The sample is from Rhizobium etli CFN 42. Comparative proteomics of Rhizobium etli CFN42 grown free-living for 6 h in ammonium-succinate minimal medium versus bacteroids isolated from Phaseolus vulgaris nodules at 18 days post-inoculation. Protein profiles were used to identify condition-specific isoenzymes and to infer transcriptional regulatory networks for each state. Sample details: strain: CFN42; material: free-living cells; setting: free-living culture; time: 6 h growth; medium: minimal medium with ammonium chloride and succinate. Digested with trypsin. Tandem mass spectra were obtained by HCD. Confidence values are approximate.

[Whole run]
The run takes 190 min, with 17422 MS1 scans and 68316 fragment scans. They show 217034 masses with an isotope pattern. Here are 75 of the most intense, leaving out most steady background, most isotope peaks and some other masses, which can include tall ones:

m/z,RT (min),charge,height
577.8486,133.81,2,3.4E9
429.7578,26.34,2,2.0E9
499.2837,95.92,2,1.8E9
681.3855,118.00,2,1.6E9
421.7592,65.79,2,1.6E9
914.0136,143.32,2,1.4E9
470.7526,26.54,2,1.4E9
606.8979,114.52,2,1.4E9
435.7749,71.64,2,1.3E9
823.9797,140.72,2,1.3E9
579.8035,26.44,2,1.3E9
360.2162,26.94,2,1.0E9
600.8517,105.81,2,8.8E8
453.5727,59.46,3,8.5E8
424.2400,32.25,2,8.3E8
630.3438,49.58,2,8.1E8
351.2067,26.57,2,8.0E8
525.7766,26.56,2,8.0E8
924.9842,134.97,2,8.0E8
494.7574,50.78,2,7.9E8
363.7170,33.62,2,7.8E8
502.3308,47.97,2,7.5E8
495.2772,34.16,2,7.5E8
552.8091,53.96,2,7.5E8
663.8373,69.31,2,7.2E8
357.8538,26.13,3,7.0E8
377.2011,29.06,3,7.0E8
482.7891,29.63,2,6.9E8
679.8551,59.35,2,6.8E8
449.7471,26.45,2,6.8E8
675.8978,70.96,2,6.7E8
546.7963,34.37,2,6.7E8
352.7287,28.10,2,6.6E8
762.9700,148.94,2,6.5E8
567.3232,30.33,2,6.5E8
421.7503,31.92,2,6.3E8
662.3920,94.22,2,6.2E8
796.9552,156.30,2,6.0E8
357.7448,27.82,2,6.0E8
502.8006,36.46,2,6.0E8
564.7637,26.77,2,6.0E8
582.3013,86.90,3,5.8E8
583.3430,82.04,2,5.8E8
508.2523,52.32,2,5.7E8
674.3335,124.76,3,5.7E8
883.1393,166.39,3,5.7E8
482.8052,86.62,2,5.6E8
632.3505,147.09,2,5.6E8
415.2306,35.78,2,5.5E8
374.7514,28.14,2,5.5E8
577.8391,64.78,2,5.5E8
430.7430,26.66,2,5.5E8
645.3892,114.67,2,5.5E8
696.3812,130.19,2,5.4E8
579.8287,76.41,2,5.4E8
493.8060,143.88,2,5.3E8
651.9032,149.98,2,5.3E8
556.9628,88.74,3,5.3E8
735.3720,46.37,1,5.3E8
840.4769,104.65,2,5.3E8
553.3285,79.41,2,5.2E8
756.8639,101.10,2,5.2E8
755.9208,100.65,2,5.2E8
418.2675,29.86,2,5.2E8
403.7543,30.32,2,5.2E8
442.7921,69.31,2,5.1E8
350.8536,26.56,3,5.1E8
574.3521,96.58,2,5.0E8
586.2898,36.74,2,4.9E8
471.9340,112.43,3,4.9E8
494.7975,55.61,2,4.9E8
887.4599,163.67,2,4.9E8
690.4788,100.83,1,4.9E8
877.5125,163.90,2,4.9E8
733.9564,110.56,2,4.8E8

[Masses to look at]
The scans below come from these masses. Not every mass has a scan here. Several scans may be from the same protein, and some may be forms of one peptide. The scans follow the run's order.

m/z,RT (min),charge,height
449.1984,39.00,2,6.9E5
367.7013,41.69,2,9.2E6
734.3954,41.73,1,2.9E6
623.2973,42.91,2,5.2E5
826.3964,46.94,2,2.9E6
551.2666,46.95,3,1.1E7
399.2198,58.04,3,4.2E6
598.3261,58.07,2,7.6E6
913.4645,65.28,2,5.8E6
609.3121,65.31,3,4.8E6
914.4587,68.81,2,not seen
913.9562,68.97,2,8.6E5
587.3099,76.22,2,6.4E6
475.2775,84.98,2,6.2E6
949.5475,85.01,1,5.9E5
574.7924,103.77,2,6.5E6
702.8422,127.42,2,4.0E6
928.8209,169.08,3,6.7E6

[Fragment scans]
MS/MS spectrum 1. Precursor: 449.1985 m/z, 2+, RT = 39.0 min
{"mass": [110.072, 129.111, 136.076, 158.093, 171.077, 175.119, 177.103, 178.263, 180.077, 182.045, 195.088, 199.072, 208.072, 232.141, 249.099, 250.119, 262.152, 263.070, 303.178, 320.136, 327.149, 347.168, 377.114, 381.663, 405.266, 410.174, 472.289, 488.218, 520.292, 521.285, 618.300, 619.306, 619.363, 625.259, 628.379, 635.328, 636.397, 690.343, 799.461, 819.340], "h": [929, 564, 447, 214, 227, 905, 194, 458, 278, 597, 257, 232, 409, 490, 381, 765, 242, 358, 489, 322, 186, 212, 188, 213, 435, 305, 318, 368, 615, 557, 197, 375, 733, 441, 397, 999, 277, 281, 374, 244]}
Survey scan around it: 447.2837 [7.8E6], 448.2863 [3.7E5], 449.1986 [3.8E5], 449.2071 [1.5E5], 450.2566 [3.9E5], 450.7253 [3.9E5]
Ion assignments: 158.093 y(1)-NH3, 175.119 y(1), 199.072 b(2)-CH4SO, 232.141 y(2), 263.070 b(2), 303.178 y(3), 377.114 b(3), 521.285 y(5), 618.300 y(6)-NH3, 635.328 y(6)
Proposed peptide: DM[Oxidation]NAFAGR (prob. 80%) / something unlisted (prob. 20%)

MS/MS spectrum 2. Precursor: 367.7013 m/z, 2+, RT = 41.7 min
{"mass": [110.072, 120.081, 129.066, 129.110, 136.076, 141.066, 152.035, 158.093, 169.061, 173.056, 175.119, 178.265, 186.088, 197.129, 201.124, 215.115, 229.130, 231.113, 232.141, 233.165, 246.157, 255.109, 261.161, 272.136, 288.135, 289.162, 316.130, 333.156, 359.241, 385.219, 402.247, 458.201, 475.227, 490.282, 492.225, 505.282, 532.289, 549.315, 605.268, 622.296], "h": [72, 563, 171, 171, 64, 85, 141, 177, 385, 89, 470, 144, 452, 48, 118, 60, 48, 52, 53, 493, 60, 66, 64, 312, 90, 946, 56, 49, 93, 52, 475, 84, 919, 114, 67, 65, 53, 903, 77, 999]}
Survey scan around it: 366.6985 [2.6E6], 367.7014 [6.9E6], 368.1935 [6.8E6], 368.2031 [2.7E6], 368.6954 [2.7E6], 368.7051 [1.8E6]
Ion assignments: 120.081 imm F, 158.093 a(2), 169.061 b(2)-NH3, 175.119 y(1), 186.088 b(2), 215.115 y(2)-NH3, 232.141 y(2), 233.165 int. FI-CO, 261.161 int. FI, 272.136 y(3)-NH3, 289.162 y(3), 316.130 b(3)-NH3, 333.156 b(3), 385.219 y(4)-NH3, 402.247 y(4), 532.289 y(5)-NH3, 549.315 y(5)
Proposed peptide: GQFIGGR (prob. 99%)

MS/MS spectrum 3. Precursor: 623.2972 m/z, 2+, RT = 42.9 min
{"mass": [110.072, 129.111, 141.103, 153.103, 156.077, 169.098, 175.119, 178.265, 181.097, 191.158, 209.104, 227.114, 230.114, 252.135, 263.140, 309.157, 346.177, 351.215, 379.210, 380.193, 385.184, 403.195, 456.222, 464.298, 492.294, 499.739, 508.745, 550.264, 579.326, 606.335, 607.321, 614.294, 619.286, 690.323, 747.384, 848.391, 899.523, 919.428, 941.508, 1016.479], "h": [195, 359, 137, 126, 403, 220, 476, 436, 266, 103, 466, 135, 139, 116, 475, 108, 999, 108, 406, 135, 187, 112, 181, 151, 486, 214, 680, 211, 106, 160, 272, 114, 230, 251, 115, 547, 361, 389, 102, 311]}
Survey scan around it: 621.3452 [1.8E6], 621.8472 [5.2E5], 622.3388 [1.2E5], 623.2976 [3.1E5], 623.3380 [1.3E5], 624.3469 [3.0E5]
Ion assignments: 110.072 imm H, 141.103 int. PA-CO, 156.077 y(1), 169.098 int. PA, 209.104 y(2)-H2O, 227.114 y(2), 230.114 b(3), 309.157 b(4)-H2O, 380.193 b(5)-H2O, 385.184 y(4), 456.222 y(5), 499.739 y(11)-H2O++, 508.745 y(11)++, 550.264 y(12)-H2O++, 614.294 p-H2O++, 619.286 y(6), 690.323 y(7), 848.391 y(9), 919.428 y(10), 1016.479 y(11)
Proposed peptide: AGTPAGTAYAGTAH (prob. 99%)

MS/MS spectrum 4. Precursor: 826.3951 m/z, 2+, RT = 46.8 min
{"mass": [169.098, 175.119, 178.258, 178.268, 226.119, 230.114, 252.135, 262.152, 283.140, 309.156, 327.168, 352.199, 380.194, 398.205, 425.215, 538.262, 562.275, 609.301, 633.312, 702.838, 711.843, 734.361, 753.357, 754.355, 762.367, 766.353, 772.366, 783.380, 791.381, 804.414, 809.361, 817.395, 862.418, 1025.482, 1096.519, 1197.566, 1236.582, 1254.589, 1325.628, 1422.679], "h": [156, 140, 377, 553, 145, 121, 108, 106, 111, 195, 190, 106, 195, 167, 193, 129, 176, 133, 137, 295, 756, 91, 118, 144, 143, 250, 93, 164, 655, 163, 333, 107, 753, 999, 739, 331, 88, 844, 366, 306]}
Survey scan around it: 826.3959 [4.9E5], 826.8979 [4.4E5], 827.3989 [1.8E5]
Against scan 3, the neutral mass is about 406.20 Da heavier. Recurring here: that scan's b(3). Shifted by that mass: scan 3's y(1) to 562.275 (y(4) here), y(2) to 633.312 (y(5) here), y(4) to 791.381 (y(7) here), y(5) to 862.418 (y(8) here), y(6) to 1025.482 (y(9) here).
Ion assignments: 169.098 int. PA, 175.119 y(1), 226.119 int. PAG, 230.114 b(3), 262.152 y(2), 309.156 b(4)-H2O, 327.168 b(4), 380.194 b(5)-H2O, 398.205 b(5), 425.215 y(3), 538.262 b(7)-H2O, 562.275 y(4), 609.301 b(8)-H2O, 633.312 y(5), 702.838 y(14)-H2O++, 711.843 y(14)++, 734.361 y(6), 753.357 y(15)-H2O++, 762.367 y(15)++, 772.366 b(9)-H2O, 791.381 y(7), 817.395 p-H2O++, 862.418 y(8), 1025.482 y(9), 1096.519 y(10), 1197.566 y(11), 1236.582 y(12)-H2O, 1254.589 y(12), 1325.628 y(13), 1422.679 y(14)
Proposed peptide: AGTPAGTAYAGTAHYSR (prob. 99%)

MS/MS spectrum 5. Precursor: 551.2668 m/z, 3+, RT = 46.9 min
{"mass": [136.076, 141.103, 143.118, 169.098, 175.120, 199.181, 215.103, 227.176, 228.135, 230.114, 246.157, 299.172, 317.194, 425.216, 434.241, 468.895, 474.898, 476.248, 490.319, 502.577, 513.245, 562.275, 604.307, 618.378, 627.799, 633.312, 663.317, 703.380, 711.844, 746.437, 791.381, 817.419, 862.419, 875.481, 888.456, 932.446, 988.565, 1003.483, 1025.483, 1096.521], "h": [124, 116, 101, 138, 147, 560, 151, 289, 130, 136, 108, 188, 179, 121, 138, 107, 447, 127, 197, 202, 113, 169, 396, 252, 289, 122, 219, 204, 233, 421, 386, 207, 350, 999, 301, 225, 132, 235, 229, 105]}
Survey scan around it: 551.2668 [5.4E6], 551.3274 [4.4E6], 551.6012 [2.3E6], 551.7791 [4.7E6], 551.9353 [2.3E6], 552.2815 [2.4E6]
Same neutral mass as scan 4, in a different charge state and at about the same time. The peaks in common include scan 4's y(3), y(4), y(5), y(7), y(8), y(9), y(10) and y(14)++.
Ion assignments: 136.076 imm Y, 175.120 y(1), 230.114 b(3), 425.216 y(3), 474.898 y(14)+++, 513.245 y(9)++, 562.275 y(4), 627.799 y(12)++, 633.312 y(5), 663.317 y(13)++, 711.844 y(14)++, 791.381 y(7), 862.419 y(8), 1025.483 y(9), 1096.521 y(10)
Proposed peptide: AGTPAGTAYAGTAHYSR (prob. 99%)
Probable co-eluting peptide: VDANVQDVSR, charge 2, m/z 551.78; its peaks: 215.103 b(2), 476.248 y(4), 604.307 y(5), 703.380 y(6), 817.419 y(7), 888.456 y(8), 1003.483 y(9)

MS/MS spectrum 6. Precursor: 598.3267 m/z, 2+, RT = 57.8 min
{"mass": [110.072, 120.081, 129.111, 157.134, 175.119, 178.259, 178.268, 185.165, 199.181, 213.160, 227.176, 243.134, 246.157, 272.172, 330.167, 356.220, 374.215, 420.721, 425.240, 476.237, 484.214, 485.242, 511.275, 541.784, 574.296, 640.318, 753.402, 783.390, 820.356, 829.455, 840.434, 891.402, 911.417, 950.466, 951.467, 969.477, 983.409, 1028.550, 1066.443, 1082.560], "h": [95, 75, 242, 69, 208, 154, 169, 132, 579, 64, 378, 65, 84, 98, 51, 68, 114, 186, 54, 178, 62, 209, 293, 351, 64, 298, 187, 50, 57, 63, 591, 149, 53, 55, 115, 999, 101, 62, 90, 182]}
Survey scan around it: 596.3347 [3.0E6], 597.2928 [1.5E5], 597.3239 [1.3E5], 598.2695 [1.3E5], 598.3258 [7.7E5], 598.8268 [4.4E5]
Ion assignments: 110.072 imm H, 175.119 y(1), 199.181 a(2), 227.176 b(2), 243.134 int. LE, 246.157 y(2), 330.167 int. LES, 356.220 b(3), 374.215 y(3), 420.721 y(7)++, 425.240 b(4)-H2O, 476.237 y(8)-H2O++, 485.242 y(8)++, 511.275 y(4), 541.784 y(9)++, 640.318 y(5), 753.402 y(6), 840.434 y(7), 951.467 y(8)-H2O, 969.477 y(8), 1082.560 y(9)
Proposed peptide: ILESLEHQAR (prob. 99%)

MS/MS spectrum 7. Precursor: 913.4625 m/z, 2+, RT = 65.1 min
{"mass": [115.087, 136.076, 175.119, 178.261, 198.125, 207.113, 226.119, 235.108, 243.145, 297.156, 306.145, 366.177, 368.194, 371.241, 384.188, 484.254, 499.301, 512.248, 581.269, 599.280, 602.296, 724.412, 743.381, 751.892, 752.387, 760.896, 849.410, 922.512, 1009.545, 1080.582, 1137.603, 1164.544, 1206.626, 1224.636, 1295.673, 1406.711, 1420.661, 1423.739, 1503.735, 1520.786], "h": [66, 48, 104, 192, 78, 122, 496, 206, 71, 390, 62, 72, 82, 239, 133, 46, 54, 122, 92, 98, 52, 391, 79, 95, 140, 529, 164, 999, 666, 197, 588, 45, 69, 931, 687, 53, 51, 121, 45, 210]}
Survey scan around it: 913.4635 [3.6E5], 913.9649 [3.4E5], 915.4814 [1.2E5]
Ion assignments: 136.076 imm Y, 175.119 y(1), 198.125 int. PQ-CO, 207.113 a(2), 226.119 int. PQ, 235.108 b(2), 297.156 int. APQ, 306.145 b(3), 368.194 int. APQA, 371.241 y(3), 384.188 int. PQAS, 499.301 y(4), 512.248 int. PQASGA, 602.296 b(6), 724.412 y(6), 751.892 y(15)-H2O++, 752.387 y(15)-NH3++, 760.896 y(15)++, 922.512 y(8), 1009.545 y(9), 1080.582 y(10), 1137.603 y(11), 1206.626 y(12)-H2O, 1224.636 y(12), 1295.673 y(13), 1406.711 y(14)-NH3, 1423.739 y(14), 1520.786 y(15)
Proposed peptide: AYAPQASGASPTPQQPVR (prob. 99%)

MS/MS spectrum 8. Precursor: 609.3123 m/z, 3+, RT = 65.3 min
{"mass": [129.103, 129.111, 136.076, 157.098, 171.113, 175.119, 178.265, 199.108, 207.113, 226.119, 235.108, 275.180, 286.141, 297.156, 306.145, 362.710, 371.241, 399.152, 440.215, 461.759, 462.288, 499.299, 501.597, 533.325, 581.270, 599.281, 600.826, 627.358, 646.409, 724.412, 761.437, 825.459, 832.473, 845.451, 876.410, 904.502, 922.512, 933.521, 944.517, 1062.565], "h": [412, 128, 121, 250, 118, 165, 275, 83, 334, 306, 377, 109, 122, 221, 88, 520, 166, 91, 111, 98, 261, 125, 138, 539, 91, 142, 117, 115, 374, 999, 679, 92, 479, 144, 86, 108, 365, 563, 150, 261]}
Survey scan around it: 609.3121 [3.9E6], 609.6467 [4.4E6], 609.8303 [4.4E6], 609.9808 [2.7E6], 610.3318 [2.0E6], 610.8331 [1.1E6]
The same neutral mass as scan 7, at another charge and at about the same time. The peaks in common include scan 7's b(2), b(3), y(1), y(3), y(4), y(6) and y(8).
Ion assignments: 136.076 imm Y, 175.119 y(1), 207.113 a(2), 235.108 b(2), 286.141 int. SPT, 297.156 int. APQ, 306.145 b(3), 362.710 y(6)++, 371.241 y(3), 461.759 y(8)++, 499.299 y(4), 627.358 y(5), 724.412 y(6), 825.459 y(7), 904.502 y(8)-H2O, 922.512 y(8), 1062.565 y(10)-H2O
Proposed peptide: AYAPQASGASPTPQQPVR (prob. 99%)

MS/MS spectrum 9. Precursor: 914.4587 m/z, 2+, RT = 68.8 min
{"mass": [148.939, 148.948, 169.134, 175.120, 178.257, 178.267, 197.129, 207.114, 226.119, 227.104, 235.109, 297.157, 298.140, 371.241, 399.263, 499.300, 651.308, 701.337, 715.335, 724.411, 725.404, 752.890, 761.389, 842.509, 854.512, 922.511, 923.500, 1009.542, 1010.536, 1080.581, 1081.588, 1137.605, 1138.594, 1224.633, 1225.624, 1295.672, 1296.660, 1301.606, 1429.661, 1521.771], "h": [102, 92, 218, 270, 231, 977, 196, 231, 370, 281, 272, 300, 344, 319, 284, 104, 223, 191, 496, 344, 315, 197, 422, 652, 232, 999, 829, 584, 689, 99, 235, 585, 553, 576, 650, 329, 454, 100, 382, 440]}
Ion assignments: 175.120 y(1), 207.114 a(2), 235.109 b(2), 298.140 int. APQ[Deamidated], 371.241 y(3), 499.300 y(4), 724.411 y(6), 761.389 y(15)++, 922.511 y(8), 1009.542 y(9), 1010.536 y(9) 13C, 1080.581 y(10), 1081.588 y(10) 13C, 1137.605 y(11), 1224.633 y(12), 1295.672 y(13), 1521.771 y(15)
Proposed peptide: AYAPQ[Deamidated]ASGASPTPQQPVR selected as M+1 (prob. 90%)

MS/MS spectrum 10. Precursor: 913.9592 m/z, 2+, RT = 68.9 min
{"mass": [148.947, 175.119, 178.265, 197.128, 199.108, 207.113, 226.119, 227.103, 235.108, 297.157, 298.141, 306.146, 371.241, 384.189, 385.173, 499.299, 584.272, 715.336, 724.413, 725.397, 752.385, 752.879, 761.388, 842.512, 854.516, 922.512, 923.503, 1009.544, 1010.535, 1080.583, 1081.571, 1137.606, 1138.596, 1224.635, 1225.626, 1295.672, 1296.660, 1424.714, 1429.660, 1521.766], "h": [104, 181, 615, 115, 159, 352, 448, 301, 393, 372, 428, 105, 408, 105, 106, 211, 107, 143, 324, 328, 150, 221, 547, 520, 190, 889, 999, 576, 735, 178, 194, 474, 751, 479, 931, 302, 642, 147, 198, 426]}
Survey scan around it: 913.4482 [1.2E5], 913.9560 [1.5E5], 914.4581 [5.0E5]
Compared with scan 8, this peptide measures about 0.99 Da heavier. Shared peaks include scan 8's b(2), b(3), y(1), y(3), y(4), y(6) and y(8).
Ion assignments: 175.119 y(1), 197.128 int. PV, 199.108 int. PT, 207.113 a(2), 226.119 int. PQ, 227.103 int. PQ[Deamidated], 235.108 b(2), 298.141 int. APQ[Deamidated], 306.146 b(3), 371.241 y(3), 385.173 int. PQ[Deamidated]AS, 499.299 y(4), 724.413 y(6), 752.385 y(15)-H2O++, 752.879 y(15)-NH3++, 761.388 y(15)++, 922.512 y(8), 1009.544 y(9), 1080.583 y(10), 1137.606 y(11), 1224.635 y(12), 1295.672 y(13), 1424.714 y(14), 1521.766 y(15)
Proposed peptide: AYAPQ[Deamidated]ASGASPTPQQPVR (prob. 80%) / AYAPQASGASPTPQ[Deamidated]QPVR (prob. 10%)

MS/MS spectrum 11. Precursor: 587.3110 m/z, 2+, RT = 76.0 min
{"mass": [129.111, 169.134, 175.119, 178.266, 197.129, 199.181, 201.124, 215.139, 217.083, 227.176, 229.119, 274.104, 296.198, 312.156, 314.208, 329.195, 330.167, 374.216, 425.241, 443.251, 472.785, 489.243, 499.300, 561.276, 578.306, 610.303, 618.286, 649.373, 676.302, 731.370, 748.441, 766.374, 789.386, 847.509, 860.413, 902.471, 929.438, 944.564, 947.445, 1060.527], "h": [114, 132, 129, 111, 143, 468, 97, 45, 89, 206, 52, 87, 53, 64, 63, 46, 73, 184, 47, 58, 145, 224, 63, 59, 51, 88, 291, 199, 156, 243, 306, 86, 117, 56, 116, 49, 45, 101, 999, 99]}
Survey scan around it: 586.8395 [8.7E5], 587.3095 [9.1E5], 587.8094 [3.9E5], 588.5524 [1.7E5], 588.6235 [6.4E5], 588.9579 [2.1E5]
Ion assignments: 175.119 y(1), 199.181 a(2), 201.124 int. SL, 217.083 int. ES, 227.176 b(2), 312.156 int. LES-H2O, 330.167 int. LES, 425.241 b(4)-H2O, 443.251 b(4), 489.243 y(4), 578.306 p-H2O++, 618.286 y(5), 731.370 y(6), 929.438 y(8)-H2O, 947.445 y(8), 1060.527 y(9)
Proposed peptide: ILESLENEAR (prob. 50%) / ILSELENEAR (prob. 45%)

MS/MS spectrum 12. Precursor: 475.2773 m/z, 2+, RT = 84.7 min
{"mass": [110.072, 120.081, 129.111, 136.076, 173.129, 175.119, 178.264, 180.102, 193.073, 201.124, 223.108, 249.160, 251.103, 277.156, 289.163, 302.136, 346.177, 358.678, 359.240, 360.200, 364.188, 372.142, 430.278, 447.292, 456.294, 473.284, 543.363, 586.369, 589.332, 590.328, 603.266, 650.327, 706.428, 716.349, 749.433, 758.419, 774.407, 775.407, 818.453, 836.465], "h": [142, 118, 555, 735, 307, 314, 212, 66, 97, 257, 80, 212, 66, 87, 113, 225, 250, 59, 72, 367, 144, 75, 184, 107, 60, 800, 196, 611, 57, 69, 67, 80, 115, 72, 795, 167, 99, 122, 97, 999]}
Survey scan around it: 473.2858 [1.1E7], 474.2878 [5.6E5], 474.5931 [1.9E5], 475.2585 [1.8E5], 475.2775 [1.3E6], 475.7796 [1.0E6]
Ion assignments: 136.076 imm Y, 173.129 a(2), 175.119 y(1), 201.124 b(2), 223.108 int. SY-CO, 249.160 int. YL-CO, 251.103 int. SY, 277.156 int. YL, 289.163 y(2), 346.177 b(3)-H2O, 360.200 y(3), 364.188 b(3), 473.284 y(4), 586.369 y(5), 749.433 y(6), 818.453 y(7)-H2O, 836.465 y(7)
Proposed peptide: ISYLLANR (prob. 99%)

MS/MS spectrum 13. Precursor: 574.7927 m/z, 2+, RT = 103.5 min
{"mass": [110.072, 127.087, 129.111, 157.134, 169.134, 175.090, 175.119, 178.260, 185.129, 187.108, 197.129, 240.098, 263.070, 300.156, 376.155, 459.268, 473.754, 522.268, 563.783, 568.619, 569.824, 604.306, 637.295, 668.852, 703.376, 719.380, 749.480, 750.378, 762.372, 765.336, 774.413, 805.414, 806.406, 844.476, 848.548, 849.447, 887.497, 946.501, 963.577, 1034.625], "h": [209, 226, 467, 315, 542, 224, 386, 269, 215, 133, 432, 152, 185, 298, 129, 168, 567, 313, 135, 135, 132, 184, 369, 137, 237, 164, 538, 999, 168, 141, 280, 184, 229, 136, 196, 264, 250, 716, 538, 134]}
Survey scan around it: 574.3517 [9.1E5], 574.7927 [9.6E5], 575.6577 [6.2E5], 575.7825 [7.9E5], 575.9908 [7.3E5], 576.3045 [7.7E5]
Ion assignments: 175.090 a(2), 175.119 y(1), 473.754 y(8)++, 522.268 y(4), 637.295 y(5), 750.378 y(6), 849.447 y(7), 946.501 y(8)
Proposed peptide: AMPVLDYSPR (prob. 98%)

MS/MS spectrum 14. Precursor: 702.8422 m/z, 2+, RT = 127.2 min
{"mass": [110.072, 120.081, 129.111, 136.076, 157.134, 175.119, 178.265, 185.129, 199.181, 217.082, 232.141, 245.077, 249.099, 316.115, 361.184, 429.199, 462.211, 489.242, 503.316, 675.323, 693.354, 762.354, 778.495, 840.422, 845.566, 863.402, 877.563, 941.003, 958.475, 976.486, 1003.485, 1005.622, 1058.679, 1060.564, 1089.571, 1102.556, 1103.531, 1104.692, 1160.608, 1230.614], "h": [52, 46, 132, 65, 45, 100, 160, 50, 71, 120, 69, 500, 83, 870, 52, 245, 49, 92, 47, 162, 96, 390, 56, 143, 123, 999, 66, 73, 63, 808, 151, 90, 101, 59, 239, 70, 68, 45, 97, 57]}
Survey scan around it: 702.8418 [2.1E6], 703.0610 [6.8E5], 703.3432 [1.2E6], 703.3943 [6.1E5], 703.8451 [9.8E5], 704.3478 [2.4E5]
Ion assignments: 157.134 int. AL-CO, 175.119 y(1), 185.129 int. AL, 217.082 a(2), 232.141 y(2), 245.077 b(2), 316.115 b(3), 361.184 y(3), 429.199 b(4), 489.242 y(4), 675.323 y(5), 762.354 y(6), 863.402 y(7), 958.475 y(8)-H2O, 976.486 y(8), 1089.571 y(9), 1160.608 y(10)
Proposed peptide: DEALLTSWQEGR (prob. 99%)
Probable co-eluting peptide: IIGRPQLVQVYFNTTTTR, charge 3, m/z 703.06; its peaks: 693.354 y(6), 778.495 b(7), 840.422 y(7), 877.563 b(8), 1003.485 y(8), 1005.622 b(9), 1102.556 y(9), 1104.692 b(10), 1230.614 y(10)

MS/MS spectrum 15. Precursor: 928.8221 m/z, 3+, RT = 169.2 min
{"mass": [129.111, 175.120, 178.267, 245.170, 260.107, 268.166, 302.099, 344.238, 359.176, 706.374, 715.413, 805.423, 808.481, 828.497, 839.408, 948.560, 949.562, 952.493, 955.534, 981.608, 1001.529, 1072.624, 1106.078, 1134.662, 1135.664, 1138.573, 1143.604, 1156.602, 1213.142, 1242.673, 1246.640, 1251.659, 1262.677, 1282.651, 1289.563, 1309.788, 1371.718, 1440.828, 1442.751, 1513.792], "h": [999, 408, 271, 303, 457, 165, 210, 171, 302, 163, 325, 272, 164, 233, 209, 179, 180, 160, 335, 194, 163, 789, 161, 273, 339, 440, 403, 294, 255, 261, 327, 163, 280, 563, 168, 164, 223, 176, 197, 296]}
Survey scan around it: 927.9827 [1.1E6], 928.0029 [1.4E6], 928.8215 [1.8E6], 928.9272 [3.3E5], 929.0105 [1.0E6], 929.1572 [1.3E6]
Ion assignments: 175.120 y(1), 260.107 b(2), 302.099 int. EGD, 359.176 b(3), 715.413 y(7), 828.497 y(8), 955.534 y(17)++, 1072.624 y(10), 1106.078 y(20)++, 1156.602 y(21)++, 1213.142 y(22)++, 1262.677 y(23)++
Proposed peptide: VC[Carbamidomethyl]VLTEGDIRDPDLQPFIGGLAIER selected as M+1 (prob. 90%)

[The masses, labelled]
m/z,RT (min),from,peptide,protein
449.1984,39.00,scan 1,DM[Oxidation]NAFAGR (uncertain),"Hypothetical conserved protein (Q2KA17), if the peptide is right"
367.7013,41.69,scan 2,GQFIGGR,Hypothetical conserved protein (Q2KA17)
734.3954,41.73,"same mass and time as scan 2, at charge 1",GQFIGGR,Hypothetical conserved protein (Q2KA17)
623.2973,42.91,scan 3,AGTPAGTAYAGTAH,Hypothetical conserved protein (Q2KA17)
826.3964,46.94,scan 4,AGTPAGTAYAGTAHYSR,Hypothetical conserved protein (Q2KA17)
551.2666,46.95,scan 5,AGTPAGTAYAGTAHYSR,Hypothetical conserved protein (Q2KA17)
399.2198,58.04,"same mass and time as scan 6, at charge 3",ILESLEHQAR,Hypothetical conserved protein (Q2KA17)
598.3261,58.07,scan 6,ILESLEHQAR,Hypothetical conserved protein (Q2KA17)
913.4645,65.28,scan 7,AYAPQASGASPTPQQPVR,Hypothetical conserved protein (Q2KA17)
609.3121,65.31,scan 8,AYAPQASGASPTPQQPVR,Hypothetical conserved protein (Q2KA17)
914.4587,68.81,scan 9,AYAPQ[Deamidated]ASGASPTPQQPVR selected as M+1,Hypothetical conserved protein (Q2KA17)
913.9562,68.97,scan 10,AYAPQ[Deamidated]ASGASPTPQQPVR (site uncertain),Hypothetical conserved protein (Q2KA17)
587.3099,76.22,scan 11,ILESLENEAR (only a guess),"a variant or close relative of Hypothetical conserved protein (Q2KA17), if the peptide is right"
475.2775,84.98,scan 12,ISYLLANR,Hypothetical conserved protein (Q2KA17)
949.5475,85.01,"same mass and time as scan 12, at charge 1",ISYLLANR,Hypothetical conserved protein (Q2KA17)
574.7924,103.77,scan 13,AMPVLDYSPR,Hypothetical conserved protein (Q2KA17)
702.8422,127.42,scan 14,DEALLTSWQEGR,Hypothetical conserved protein (Q2KA17)
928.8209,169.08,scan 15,VC[Carbamidomethyl]VLTEGDIRDPDLQPFIGGLAIER selected as M+1,Hypothetical conserved protein (Q2KA17)

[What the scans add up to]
- Scans 2, 3, 4, 5, 6, 7, 8, 9, 10, 12, 13, 14 and 15: 9 peptides of Hypothetical conserved protein (RHE_CH01516, Q2KA17). These scans cover residues 143-169, 235-246, 269-275, 280-297, 424-433 and 531-563 of its 615 residues. Scans 1 and 11 may belong here too.